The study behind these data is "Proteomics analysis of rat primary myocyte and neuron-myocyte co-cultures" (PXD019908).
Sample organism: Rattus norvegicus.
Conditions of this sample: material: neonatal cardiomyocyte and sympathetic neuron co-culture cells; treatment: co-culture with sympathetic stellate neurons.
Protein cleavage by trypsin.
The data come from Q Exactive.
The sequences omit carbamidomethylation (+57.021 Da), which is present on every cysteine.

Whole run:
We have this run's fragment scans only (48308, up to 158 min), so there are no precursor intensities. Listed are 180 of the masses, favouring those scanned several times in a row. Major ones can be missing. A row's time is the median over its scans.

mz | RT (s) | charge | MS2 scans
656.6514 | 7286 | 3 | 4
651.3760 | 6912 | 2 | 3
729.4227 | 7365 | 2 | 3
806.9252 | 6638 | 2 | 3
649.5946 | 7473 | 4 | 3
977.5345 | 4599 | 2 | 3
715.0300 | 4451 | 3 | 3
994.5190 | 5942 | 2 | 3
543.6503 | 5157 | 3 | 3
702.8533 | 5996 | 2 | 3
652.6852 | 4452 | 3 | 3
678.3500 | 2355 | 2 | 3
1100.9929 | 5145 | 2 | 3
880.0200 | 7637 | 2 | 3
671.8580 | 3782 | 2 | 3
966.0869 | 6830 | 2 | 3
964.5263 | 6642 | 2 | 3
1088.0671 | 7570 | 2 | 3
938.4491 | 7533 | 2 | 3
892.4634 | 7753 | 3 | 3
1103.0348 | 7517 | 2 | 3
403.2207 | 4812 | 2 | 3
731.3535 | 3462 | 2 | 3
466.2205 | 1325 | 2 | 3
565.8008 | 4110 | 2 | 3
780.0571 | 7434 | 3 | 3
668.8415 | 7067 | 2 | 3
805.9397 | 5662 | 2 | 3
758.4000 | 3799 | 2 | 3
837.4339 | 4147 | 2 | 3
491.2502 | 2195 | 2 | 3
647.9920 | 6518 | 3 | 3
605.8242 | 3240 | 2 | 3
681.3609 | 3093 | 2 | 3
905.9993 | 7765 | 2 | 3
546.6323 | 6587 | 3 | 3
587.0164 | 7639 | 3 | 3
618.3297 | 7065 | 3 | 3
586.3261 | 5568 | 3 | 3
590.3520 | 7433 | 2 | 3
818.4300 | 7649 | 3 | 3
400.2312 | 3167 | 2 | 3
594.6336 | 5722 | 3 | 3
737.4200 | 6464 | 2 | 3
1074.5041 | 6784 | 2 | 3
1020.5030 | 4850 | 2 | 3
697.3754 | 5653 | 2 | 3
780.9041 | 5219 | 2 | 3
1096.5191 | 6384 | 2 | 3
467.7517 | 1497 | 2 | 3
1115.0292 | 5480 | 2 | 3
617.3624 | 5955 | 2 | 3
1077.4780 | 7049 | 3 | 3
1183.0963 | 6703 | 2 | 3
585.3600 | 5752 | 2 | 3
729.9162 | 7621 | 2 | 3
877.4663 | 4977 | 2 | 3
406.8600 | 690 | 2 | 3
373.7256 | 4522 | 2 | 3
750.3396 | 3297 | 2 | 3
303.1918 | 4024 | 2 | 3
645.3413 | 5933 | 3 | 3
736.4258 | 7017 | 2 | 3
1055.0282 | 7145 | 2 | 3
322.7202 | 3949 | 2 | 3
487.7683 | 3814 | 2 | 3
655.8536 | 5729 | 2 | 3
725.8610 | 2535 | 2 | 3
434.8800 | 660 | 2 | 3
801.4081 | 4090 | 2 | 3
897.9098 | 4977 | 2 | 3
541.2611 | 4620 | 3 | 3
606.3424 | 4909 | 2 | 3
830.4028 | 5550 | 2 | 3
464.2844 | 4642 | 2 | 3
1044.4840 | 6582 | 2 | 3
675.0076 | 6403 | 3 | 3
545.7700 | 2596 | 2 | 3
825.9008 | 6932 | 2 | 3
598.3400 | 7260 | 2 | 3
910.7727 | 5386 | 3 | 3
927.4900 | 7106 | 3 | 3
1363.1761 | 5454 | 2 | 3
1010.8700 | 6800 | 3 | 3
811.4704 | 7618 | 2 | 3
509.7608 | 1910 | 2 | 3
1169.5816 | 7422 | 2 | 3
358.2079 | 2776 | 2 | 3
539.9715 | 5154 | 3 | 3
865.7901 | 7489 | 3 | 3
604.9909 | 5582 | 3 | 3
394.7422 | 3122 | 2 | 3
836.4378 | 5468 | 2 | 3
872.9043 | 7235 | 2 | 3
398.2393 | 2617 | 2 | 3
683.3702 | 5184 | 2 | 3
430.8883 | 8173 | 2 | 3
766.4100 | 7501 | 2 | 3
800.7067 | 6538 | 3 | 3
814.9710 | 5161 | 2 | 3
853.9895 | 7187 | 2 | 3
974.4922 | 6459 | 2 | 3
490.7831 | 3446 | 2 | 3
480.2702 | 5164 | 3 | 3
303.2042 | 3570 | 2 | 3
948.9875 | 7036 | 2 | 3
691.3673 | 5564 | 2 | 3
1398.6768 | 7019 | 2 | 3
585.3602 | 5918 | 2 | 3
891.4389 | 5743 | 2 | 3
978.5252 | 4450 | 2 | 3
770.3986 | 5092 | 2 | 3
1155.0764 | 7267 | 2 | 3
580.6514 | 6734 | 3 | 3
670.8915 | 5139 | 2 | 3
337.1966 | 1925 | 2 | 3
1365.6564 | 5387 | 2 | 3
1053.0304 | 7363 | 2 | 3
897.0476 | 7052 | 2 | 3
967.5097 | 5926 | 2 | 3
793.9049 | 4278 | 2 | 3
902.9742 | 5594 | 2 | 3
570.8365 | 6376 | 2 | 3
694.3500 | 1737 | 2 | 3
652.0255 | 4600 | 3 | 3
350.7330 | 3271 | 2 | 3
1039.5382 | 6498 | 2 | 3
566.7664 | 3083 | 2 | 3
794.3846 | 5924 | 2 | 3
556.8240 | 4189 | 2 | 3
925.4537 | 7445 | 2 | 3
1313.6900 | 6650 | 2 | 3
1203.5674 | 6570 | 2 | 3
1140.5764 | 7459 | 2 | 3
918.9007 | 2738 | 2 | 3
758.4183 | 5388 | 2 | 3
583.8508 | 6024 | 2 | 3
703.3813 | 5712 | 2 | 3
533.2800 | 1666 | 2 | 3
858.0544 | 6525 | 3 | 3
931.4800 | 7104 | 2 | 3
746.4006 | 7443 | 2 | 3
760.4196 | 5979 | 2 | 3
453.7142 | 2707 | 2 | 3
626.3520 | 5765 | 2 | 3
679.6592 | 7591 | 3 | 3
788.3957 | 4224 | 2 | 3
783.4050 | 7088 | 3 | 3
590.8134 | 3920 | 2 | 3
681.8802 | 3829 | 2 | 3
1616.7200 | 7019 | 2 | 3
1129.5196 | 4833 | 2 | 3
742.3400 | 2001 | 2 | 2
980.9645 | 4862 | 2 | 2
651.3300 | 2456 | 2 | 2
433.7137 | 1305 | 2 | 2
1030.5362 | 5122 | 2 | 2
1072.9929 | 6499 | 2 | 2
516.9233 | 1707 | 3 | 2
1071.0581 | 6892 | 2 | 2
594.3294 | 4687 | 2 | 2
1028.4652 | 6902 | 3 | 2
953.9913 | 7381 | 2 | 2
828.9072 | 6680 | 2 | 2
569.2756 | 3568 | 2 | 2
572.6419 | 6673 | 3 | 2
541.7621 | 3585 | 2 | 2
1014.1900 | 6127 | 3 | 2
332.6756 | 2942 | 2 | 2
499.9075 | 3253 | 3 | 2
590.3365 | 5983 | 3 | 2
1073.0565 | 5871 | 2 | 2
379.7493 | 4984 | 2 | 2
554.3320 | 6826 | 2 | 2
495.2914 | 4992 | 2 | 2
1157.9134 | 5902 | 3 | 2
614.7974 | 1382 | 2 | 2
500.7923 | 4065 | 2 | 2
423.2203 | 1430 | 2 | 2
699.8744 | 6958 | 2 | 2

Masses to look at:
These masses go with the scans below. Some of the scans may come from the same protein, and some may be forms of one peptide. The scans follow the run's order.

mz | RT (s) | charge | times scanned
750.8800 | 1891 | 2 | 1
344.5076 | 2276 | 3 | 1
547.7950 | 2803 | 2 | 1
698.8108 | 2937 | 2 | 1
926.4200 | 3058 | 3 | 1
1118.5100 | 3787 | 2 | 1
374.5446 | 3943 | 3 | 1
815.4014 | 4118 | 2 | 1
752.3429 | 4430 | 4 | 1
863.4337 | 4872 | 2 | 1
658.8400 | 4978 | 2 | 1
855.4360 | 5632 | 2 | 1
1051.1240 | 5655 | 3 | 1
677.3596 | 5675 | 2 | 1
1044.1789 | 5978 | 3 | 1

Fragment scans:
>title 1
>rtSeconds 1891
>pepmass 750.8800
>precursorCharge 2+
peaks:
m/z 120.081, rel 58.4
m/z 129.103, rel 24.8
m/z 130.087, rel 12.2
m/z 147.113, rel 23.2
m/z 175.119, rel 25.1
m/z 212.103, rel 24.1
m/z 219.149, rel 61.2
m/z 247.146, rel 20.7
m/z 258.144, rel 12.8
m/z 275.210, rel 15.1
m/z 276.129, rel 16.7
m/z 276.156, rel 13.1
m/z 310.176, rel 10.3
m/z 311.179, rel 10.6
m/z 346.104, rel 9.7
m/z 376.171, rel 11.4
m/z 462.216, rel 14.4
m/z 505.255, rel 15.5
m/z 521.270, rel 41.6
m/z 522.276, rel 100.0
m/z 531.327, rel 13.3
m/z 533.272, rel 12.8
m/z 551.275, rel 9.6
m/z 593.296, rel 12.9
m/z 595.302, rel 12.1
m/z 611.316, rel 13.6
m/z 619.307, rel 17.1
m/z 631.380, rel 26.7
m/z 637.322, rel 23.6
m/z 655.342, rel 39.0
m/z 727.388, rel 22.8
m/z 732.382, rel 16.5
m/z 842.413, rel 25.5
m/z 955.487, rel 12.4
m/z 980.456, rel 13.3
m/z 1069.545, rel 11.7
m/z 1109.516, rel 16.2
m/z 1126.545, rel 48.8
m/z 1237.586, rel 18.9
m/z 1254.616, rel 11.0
Interpretation: VFQGNLDNNSHKK
Confidence in the match: 0.99
Other contenders: nothing close
Ions assigned:
- immonium F, 120.081
- y1-H2O, 129.103
- y1-NH3, 130.087
- y1, 147.113
- a2, 219.149
- b2, 247.146
- y2, 275.210
- y11-NH3++, 619.307
- y6, 727.388
- y7, 842.413
- y8, 955.487
- y9, 1069.545
- y10-NH3, 1109.516
- y10, 1126.545
- y11-NH3, 1237.586
- y11, 1254.616

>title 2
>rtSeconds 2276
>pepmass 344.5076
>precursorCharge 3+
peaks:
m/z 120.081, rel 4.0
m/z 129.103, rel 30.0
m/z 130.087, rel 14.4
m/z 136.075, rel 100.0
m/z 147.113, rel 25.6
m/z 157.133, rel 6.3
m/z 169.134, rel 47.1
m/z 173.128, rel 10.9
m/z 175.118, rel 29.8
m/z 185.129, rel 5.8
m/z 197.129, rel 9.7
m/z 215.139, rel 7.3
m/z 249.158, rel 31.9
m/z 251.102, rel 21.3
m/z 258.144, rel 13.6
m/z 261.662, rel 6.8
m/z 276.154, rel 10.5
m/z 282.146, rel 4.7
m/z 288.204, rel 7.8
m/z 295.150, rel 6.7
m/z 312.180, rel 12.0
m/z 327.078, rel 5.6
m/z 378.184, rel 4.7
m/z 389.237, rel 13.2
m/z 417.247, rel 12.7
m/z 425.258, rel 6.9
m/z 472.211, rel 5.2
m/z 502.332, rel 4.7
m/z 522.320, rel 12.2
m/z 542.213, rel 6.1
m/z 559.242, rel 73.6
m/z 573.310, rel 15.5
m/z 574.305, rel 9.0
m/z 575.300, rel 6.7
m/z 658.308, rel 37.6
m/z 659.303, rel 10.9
Interpretation: LYPVSCHR
Confidence in the match: 0.99
Other contenders: nothing close
Ions assigned:
- immonium Y, 136.075
- PV-CO internal, 169.134
- y1, 175.118
- PV internal, 197.129
- a2, 249.158
- y2-NH3, 295.150
- y2, 312.180
- y6++, 378.184
- y3, 472.211
- y4-NH3, 542.213
- y4, 559.242
- y5, 658.308

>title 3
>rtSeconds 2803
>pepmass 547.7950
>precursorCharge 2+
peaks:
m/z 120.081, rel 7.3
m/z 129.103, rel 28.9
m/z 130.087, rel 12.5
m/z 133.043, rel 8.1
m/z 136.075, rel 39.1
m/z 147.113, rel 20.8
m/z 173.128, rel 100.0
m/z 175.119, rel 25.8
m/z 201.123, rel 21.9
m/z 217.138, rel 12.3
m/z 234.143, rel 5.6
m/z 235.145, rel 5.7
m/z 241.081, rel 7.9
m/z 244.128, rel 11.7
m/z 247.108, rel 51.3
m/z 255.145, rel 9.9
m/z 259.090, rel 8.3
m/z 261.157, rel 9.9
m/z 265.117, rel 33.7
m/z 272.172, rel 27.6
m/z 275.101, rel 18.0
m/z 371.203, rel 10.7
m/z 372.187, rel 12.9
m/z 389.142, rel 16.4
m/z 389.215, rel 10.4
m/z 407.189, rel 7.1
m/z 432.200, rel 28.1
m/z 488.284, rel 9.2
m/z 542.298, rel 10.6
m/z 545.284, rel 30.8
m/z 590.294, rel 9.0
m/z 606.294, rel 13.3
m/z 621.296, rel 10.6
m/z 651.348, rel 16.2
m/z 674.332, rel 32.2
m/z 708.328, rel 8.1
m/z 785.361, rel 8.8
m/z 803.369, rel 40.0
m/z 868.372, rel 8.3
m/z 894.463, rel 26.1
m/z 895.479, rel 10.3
Interpretation: SISGVYVQNK
Confidence in the match: 0.99
Other contenders: nothing close
Ions assigned:
- y1-H2O, 129.103
- y1-NH3, 130.087
- immonium Y, 136.075
- y1, 147.113
- a2, 173.128
- b2, 201.123
- y2-NH3, 244.128
- y2, 261.157
- y3-H2O, 371.203
- y3-NH3, 372.187
- y3, 389.215
- y4, 488.284
- y5, 651.348
- y8, 894.463
Another precursor seems to contribute: EYEELCPR, 2+, precursor 548.24. Ions: y1 175.119, y2 272.172, y3 432.200, y4 545.284, y5 674.332, y6 803.369

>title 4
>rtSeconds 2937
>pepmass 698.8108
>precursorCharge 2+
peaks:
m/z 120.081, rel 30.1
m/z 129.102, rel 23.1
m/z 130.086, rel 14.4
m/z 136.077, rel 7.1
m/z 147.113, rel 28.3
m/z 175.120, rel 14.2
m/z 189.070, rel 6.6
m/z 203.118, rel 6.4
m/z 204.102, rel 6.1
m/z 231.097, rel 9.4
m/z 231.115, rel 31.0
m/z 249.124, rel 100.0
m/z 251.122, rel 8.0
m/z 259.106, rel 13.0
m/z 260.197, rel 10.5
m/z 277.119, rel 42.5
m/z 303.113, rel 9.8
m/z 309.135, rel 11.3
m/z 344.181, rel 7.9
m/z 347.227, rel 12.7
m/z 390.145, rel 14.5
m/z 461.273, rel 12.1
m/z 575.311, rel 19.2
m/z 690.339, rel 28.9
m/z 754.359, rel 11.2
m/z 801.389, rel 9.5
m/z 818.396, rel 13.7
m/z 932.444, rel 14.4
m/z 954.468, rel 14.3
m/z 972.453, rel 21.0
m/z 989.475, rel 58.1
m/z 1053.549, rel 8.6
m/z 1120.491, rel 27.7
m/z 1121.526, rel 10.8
Interpretation: EFMGNQDNNSLK
Confidence in the match: 0.99
Other contenders: nothing close
Ions assigned:
- immonium F, 120.081
- y1-H2O, 129.102
- y1-NH3, 130.086
- y1, 147.113
- MG internal, 189.070
- a2, 249.124
- b2-H2O, 259.106
- y2, 260.197
- b2, 277.119
- MGN internal, 303.113
- y3, 347.227
- b3-H2O, 390.145
- y4, 461.273
- y5, 575.311
- y6, 690.339
- y7-NH3, 801.389
- y7, 818.396
- y8, 932.444
- y9-NH3, 972.453
- y9, 989.475
- y10, 1120.491

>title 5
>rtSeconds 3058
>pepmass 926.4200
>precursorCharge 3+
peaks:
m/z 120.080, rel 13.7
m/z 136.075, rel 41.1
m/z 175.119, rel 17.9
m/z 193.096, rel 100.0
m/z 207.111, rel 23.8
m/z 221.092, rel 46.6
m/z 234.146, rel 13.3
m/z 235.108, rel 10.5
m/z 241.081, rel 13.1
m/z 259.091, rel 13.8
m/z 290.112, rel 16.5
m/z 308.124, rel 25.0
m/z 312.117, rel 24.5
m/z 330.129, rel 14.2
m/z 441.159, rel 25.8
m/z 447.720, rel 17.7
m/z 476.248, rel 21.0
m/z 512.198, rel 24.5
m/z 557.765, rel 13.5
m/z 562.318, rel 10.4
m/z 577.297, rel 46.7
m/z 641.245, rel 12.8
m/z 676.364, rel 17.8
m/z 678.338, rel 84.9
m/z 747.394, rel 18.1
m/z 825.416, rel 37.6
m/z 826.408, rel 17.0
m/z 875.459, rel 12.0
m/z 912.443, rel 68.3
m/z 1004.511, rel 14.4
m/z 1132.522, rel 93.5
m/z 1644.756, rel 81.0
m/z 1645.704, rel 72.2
Interpretation: no reliable match

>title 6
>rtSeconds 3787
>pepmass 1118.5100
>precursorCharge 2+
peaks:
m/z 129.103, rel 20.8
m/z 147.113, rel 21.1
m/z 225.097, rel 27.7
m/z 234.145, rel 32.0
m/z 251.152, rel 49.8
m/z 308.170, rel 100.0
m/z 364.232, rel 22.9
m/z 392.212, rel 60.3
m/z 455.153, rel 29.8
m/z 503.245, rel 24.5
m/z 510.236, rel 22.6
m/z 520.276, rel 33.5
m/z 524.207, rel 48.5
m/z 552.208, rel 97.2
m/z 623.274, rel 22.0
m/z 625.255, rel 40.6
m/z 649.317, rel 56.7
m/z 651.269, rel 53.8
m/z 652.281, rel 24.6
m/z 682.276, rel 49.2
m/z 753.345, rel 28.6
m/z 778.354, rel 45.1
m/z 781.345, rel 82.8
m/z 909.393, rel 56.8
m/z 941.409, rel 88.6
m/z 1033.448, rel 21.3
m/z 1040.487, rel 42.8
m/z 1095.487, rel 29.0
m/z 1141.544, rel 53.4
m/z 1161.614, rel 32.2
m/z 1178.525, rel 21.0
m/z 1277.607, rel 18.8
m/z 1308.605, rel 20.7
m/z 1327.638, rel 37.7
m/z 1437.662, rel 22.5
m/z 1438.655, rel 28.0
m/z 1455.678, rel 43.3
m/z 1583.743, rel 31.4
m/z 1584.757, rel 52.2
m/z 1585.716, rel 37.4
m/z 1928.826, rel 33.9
Interpretation: VAHSDDGVQWTVYEEQGTSK
Confidence in the match: 0.99
Other contenders: nothing close
Ions assigned:
- y1-H2O, 129.103
- y1, 147.113
- HS internal, 225.097
- y2, 234.145
- b3, 308.170
- y4, 392.212
- HSDD internal, 455.153
- y5-NH3, 503.245
- b5, 510.236
- y5, 520.276
- b6, 625.255
- y6, 649.317
- b7, 682.276
- a8, 753.345
- y7, 778.354
- b8, 781.345
- b9, 909.393
- y8, 941.409
- y18++, 1033.448
- y9, 1040.487
- b10, 1095.487
- y10, 1141.544
- b11-H2O, 1178.525
- b12-H2O, 1277.607
- y11, 1327.638
- y12-H2O, 1437.662
- y12-NH3, 1438.655
- y12, 1455.678
- y17, 1928.826

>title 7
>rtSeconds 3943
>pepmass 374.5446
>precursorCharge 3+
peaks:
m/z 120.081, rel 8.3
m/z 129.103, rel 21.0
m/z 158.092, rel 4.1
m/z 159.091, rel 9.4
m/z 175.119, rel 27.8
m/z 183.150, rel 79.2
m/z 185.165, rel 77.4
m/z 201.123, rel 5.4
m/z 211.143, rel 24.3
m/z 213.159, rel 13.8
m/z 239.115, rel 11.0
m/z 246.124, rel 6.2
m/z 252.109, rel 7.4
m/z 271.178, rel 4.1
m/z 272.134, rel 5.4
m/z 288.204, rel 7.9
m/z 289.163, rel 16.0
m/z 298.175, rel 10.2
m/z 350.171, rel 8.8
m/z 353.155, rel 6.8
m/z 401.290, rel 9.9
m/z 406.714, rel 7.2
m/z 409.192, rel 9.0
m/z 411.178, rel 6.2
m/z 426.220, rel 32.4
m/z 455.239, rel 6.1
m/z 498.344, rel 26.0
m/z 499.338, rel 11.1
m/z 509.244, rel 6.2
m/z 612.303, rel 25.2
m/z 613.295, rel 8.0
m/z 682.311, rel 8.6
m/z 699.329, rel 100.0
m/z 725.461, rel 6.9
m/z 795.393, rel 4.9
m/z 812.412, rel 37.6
Interpretation: VLPLSWHNR
Confidence in the match: 0.99
Other contenders: nothing close
Ions assigned:
- y1-NH3, 158.092
- immonium W, 159.091
- y1, 175.119
- LP-CO internal, 183.150
- a2, 185.165
- LS internal, 201.123
- LP internal, 211.143
- b2, 213.159
- HN internal, 252.109
- y2-NH3, 272.134
- y2, 289.163
- PLS internal, 298.175
- y5++, 350.171
- y6++, 406.714
- y3-NH3, 409.192
- SWH internal, 411.178
- y3, 426.220
- y7++, 455.239
- y4, 612.303
- y5-NH3, 682.311
- y5, 699.329
- y6-NH3, 795.393
- y6, 812.412

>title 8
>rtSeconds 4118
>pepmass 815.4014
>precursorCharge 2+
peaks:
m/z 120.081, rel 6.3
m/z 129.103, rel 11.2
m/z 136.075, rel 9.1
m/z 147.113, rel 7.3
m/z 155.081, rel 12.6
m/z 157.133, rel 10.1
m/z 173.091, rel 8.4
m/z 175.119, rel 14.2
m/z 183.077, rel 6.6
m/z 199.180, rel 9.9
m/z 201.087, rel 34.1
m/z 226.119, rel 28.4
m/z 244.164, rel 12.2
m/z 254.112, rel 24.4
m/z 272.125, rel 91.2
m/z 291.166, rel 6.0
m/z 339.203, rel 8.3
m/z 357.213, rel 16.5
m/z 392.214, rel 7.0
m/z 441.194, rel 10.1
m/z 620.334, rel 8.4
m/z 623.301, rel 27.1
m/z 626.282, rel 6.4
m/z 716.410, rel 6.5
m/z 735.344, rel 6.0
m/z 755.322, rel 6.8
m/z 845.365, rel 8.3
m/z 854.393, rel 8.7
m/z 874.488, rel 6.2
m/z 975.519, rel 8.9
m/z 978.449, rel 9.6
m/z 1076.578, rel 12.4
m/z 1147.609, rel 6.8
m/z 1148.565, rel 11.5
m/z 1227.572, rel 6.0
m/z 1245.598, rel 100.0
Interpretation: EAAIPGLNEDEVTSGK
Confidence in the match: 0.99
Other contenders: nothing close
Ions assigned:
- y1-H2O, 129.103
- y1, 147.113
- PG internal, 155.081
- a2, 173.091
- b2-H2O, 183.077
- b2, 201.087
- b3-H2O, 254.112
- b3, 272.125
- y3, 291.166
- AIPG internal, 339.203
- y4, 392.214
- y6, 620.334
- y12++, 623.301
- PGLNED internal, 626.282
- y7, 735.344
- y9, 978.449
- y12-H2O, 1227.572
- y12, 1245.598

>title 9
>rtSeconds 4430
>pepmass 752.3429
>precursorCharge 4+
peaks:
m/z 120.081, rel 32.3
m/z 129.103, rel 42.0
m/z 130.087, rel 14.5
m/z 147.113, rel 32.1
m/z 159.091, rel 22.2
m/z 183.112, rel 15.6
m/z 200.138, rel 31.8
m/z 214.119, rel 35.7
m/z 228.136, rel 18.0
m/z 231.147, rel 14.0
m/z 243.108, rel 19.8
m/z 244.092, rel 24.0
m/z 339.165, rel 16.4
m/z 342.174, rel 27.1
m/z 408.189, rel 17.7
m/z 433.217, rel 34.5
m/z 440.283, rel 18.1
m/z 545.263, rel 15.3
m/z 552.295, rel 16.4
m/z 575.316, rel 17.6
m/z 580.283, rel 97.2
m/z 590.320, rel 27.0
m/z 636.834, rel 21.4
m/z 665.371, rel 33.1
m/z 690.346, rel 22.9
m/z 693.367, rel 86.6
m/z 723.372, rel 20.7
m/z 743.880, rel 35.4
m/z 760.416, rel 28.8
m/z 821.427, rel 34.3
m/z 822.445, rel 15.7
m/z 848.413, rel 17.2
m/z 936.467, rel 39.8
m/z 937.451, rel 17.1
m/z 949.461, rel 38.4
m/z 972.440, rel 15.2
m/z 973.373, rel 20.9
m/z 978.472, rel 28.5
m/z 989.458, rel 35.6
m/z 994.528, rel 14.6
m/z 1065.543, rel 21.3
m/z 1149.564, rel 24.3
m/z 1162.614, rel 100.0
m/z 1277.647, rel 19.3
Against scan 4, the neutral mass is about 1609.74 Da heavier. The peaks in common include scan 4's y1, y5, y6 and y9.
Interpretation: RFEFIQDESGTGDKEFMGNQDNNSLK
Confidence in the match: 0.90
Other contenders: nothing close
Ions assigned:
- immonium F, 120.081
- y1-H2O, 129.103
- y1-NH3, 130.087
- y1, 147.113
- b3, 433.217
- y5, 575.316
- b4, 580.283
- a5, 665.371
- y6, 690.346
- b5, 693.367
- b6, 821.427
- b7, 936.467
- y9-NH3, 972.440
- y9, 989.458

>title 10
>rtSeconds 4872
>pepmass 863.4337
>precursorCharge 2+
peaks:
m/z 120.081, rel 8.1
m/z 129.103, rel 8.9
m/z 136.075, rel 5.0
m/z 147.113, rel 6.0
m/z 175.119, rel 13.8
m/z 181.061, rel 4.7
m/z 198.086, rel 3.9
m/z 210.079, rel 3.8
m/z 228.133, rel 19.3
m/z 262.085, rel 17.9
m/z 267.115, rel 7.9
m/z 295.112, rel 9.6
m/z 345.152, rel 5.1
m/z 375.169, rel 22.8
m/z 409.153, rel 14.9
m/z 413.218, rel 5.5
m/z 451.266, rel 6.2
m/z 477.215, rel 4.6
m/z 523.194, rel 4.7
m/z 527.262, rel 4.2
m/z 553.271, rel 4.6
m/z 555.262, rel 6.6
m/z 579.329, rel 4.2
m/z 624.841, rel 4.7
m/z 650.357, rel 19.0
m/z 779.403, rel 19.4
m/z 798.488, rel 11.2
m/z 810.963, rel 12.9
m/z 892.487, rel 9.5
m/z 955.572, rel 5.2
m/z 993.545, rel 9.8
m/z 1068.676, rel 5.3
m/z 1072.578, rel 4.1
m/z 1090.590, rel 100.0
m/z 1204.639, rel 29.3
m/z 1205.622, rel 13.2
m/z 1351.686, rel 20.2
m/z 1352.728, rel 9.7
Interpretation: INM[Oxidation]FNPTLEAQYIR
Confidence in the match: 0.99
Other contenders: nothing close
Ions assigned:
- immonium F, 120.081
- immonium Y, 136.075
- y1, 175.119
- b2, 228.133
- NM[Oxidation] internal, 262.085
- M[Oxidation]F-CO internal, 267.115
- M[Oxidation]F internal, 295.112
- b3, 375.169
- NM[Oxidation]F internal, 409.153
- y3, 451.266
- NM[Oxidation]FN internal, 523.194
- y4, 579.329
- y5, 650.357
- y6, 779.403
- y7, 892.487
- y8, 993.545
- y9-H2O, 1072.578
- y9, 1090.590
- y10, 1204.639
- y11, 1351.686

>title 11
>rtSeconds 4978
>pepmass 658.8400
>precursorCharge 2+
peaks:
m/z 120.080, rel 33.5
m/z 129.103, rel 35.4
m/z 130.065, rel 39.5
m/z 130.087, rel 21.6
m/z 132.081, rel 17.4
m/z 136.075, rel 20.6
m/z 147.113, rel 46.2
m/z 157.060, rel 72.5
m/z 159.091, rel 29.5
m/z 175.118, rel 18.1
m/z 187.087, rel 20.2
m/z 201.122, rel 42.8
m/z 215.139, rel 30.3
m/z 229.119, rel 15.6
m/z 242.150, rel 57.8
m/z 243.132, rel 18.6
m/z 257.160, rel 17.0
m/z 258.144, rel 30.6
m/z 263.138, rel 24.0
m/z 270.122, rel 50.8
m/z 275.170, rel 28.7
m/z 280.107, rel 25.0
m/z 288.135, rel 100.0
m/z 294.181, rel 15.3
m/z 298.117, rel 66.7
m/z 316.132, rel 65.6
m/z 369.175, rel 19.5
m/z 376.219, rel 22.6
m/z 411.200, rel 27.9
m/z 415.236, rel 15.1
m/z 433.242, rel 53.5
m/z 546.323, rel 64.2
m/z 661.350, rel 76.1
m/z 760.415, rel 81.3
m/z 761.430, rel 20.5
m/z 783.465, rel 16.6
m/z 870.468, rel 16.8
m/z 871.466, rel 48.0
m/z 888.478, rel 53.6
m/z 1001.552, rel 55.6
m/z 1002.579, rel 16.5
Interpretation: EWLQVDLGTQK
Confidence in the match: 0.90
Other contenders: nothing close
Ions assigned:
- y1-H2O, 129.103
- y1-NH3, 130.087
- y1, 147.113
- immonium W, 159.091
- DL-CO internal, 201.122
- DL internal, 229.119
- LQ internal, 242.150
- y2-H2O, 257.160
- y2-NH3, 258.144
- y2, 275.170
- a2, 288.135
- b2-H2O, 298.117
- b2, 316.132
- y3, 376.219
- b3-H2O, 411.200
- y4-H2O, 415.236
- y4, 433.242
- y5, 546.323
- y6, 661.350
- y7, 760.415
- y8-H2O, 870.468
- y8-NH3, 871.466
- y8, 888.478
- y9, 1001.552

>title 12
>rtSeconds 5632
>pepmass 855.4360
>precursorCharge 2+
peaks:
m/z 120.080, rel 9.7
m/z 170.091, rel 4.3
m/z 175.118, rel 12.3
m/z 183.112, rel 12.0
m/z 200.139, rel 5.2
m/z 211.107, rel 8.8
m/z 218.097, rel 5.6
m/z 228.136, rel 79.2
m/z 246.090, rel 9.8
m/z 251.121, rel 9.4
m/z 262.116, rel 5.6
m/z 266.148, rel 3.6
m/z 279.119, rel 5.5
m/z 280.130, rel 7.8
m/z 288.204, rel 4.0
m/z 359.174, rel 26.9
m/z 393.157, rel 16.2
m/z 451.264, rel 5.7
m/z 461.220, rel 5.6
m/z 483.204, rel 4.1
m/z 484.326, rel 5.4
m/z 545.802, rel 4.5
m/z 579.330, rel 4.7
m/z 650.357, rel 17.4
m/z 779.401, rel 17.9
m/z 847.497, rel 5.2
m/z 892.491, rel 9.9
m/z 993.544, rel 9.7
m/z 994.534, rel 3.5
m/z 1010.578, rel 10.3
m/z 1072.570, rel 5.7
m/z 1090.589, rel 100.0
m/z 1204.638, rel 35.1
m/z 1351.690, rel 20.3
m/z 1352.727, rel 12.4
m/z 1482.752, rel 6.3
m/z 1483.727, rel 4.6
Compared with scan 10, this peptide measures about 16.00 Da lighter. Recurring here: that scan's y4, y5, y6, y7, y8, y9, y10 and y11. Moved by the same mass: scan 10's b3 to 359.174.
Interpretation: INMFNPTLEAQYIR
Confidence in the match: 0.99
Other contenders: nothing close
Ions assigned:
- immonium F, 120.080
- y1, 175.118
- a2, 200.139
- b2-NH3, 211.107
- NM-CO internal, 218.097
- b2, 228.136
- NM internal, 246.090
- MF-CO internal, 251.121
- MF internal, 279.119
- y2, 288.204
- b3, 359.174
- NMF internal, 393.157
- y3, 451.264
- y9++, 545.802
- y4, 579.330
- y5, 650.357
- y6, 779.401
- y7, 892.491
- y8, 993.544
- y9-H2O, 1072.570
- y9, 1090.589
- y10, 1204.638
- y11, 1351.690
- y12, 1482.752

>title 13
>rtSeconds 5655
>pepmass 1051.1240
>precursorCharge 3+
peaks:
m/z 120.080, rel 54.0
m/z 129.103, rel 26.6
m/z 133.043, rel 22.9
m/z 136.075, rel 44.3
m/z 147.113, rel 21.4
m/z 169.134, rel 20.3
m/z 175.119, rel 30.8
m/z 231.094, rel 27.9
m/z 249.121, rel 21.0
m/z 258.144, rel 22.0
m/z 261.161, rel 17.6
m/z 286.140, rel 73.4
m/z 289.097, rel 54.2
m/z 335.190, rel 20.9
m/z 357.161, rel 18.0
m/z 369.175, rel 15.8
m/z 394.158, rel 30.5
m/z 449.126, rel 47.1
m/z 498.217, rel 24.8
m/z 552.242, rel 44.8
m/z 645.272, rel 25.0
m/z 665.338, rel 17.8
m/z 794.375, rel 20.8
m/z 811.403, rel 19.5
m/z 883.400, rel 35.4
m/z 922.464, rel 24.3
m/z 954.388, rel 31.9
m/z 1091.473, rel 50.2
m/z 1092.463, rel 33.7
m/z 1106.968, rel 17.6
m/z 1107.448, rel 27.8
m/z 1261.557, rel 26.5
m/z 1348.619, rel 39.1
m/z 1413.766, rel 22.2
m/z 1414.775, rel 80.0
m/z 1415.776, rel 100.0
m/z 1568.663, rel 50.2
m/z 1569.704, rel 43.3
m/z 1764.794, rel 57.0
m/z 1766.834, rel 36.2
Interpretation: GDIFTEYICQCPVGYSGIHCELGCSTK
Confidence in the match: 0.99
Other contenders: nothing close
Ions assigned:
- immonium F, 120.080
- y1-H2O, 129.103
- immonium C(cam), 133.043
- immonium Y, 136.075
- y1, 147.113
- a3, 258.144
- IF internal, 261.161
- b3, 286.140
- CQ internal, 289.097
- y3, 335.190
- CPV internal, 357.161
- TEY internal, 394.158
- CQC internal, 449.126
- y5, 552.242
- y6, 665.338
- y7, 794.375
- y8, 954.388
- y9, 1091.473
- y19++, 1106.968
- y11, 1261.557
- y12, 1348.619
- y14, 1568.663
- y16, 1764.794

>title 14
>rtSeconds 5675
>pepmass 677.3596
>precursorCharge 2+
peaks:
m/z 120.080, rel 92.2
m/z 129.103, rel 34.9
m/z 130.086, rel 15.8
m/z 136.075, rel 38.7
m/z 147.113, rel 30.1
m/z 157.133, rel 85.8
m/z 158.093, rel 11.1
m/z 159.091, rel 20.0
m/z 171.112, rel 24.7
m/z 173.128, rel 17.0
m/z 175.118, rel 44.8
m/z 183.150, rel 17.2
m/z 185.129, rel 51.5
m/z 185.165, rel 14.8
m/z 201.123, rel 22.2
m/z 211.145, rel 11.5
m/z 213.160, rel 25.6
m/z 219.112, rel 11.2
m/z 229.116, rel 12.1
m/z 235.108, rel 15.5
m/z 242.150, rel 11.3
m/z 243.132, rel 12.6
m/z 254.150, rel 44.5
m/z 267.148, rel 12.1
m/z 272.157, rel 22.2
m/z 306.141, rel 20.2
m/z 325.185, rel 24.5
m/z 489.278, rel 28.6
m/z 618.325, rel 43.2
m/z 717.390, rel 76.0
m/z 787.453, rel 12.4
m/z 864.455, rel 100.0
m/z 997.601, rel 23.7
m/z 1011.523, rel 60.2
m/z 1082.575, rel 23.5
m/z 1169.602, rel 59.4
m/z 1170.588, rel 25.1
Interpretation: ALSAFFVENSLR
Confidence in the match: 0.99
Other contenders: nothing close
Ions assigned:
- immonium F, 120.080
- a2, 157.133
- y1-NH3, 158.093
- LS-CO internal, 173.128
- y1, 175.118
- b2, 185.129
- LS internal, 201.123
- AF internal, 219.112
- VE internal, 229.116
- b3-H2O, 254.150
- b3, 272.157
- b4-H2O, 325.185
- y4, 489.278
- y5, 618.325
- y6, 717.390
- y7, 864.455
- y8, 1011.523
- y9, 1082.575
- y10, 1169.602

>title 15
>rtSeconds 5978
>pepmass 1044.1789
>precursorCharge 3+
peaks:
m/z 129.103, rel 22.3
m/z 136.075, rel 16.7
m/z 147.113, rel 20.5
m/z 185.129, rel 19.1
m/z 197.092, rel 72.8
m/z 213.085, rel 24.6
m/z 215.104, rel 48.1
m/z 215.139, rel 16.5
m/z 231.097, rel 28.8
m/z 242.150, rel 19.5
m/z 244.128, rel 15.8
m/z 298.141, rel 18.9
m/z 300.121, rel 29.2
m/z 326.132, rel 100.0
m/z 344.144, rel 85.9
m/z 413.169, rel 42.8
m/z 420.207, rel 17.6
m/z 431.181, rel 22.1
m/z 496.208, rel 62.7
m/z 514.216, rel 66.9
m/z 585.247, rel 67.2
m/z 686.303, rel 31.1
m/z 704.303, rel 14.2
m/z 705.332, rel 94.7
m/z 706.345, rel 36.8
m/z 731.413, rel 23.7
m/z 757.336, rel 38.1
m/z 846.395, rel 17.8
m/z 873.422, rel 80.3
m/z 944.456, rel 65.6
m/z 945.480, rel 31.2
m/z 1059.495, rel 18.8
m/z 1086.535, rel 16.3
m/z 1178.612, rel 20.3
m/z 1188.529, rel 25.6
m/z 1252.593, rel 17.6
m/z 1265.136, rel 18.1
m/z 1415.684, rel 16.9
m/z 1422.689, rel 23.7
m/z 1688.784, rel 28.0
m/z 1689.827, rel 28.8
Interpretation: [Acetyl]-ATESTATAAIAAELVSADKVEDAPAPSTSADK
Confidence in the match: 0.99
Other contenders: nothing close
Ions assigned:
- y1-H2O, 129.103
- y1, 147.113
- AI internal, 185.129
- b2-H2O, 197.092
- TE-H2O internal, 213.085
- b2, 215.104
- TE internal, 231.097
- y2-H2O, 244.128
- b3-H2O, 326.132
- b3, 344.144
- b4-H2O, 413.169
- y4, 420.207
- b4, 431.181
- b5-H2O, 514.216
- b6-H2O, 585.247
- b7-H2O, 686.303
- b7, 704.303
- y7, 705.332
- b8-H2O, 757.336
- b9, 846.395
- y9, 873.422
- y10, 944.456
- y11, 1059.495
- y22++, 1086.535
- y24++, 1178.612
- y12, 1188.529
- y14, 1415.684
- y17, 1688.784

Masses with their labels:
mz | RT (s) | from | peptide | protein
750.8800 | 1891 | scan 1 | VFQGNLDNNSHKK | Mfge8
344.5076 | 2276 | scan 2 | LYPVSCHR | Mfge8
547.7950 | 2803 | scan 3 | SISGVYVQNK | Nasp
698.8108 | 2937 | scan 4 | EFMGNQDNNSLK | Mfge8
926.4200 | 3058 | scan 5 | not assigned | -
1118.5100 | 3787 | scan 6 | VAHSDDGVQWTVYEEQGTSK | Mfge8
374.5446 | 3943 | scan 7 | VLPLSWHNR | Mfge8
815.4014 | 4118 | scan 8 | EAAIPGLNEDEVTSGK | Nasp
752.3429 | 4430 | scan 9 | RFEFIQDESGTGDKEFMGNQDNNSLK | Mfge8
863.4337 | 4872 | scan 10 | INM[Oxidation]FNPTLEAQYIR | Mfge8
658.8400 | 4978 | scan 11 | EWLQVDLGTQK | Mfge8
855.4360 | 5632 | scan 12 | INMFNPTLEAQYIR | Mfge8
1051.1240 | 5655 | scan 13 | GDIFTEYICQCPVGYSGIHCELGCSTK | Mfge8
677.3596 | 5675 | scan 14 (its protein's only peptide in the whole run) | ALSAFFVENSLR | Cog6 (rests on one peptide)
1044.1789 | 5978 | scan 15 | [Acetyl]-ATESTATAAIAAELVSADKVEDAPAPSTSADK | Nasp

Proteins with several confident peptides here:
- Scans 1, 2, 4, 6, 7, 9, 10, 11, 12 and 13: 9 peptides of Lactadherin (Mfge8, P70490). These scans cover residues 88-114, 209-256, 329-339, 363-395 and 409-417 of its 427 residues.
- Scans 3, 8 and 15: 3 peptides of Nuclear autoantigenic sperm protein (Nasp, Q66HD3). These scans cover residues 2-33, 214-229 and 242-251 of its 776 residues.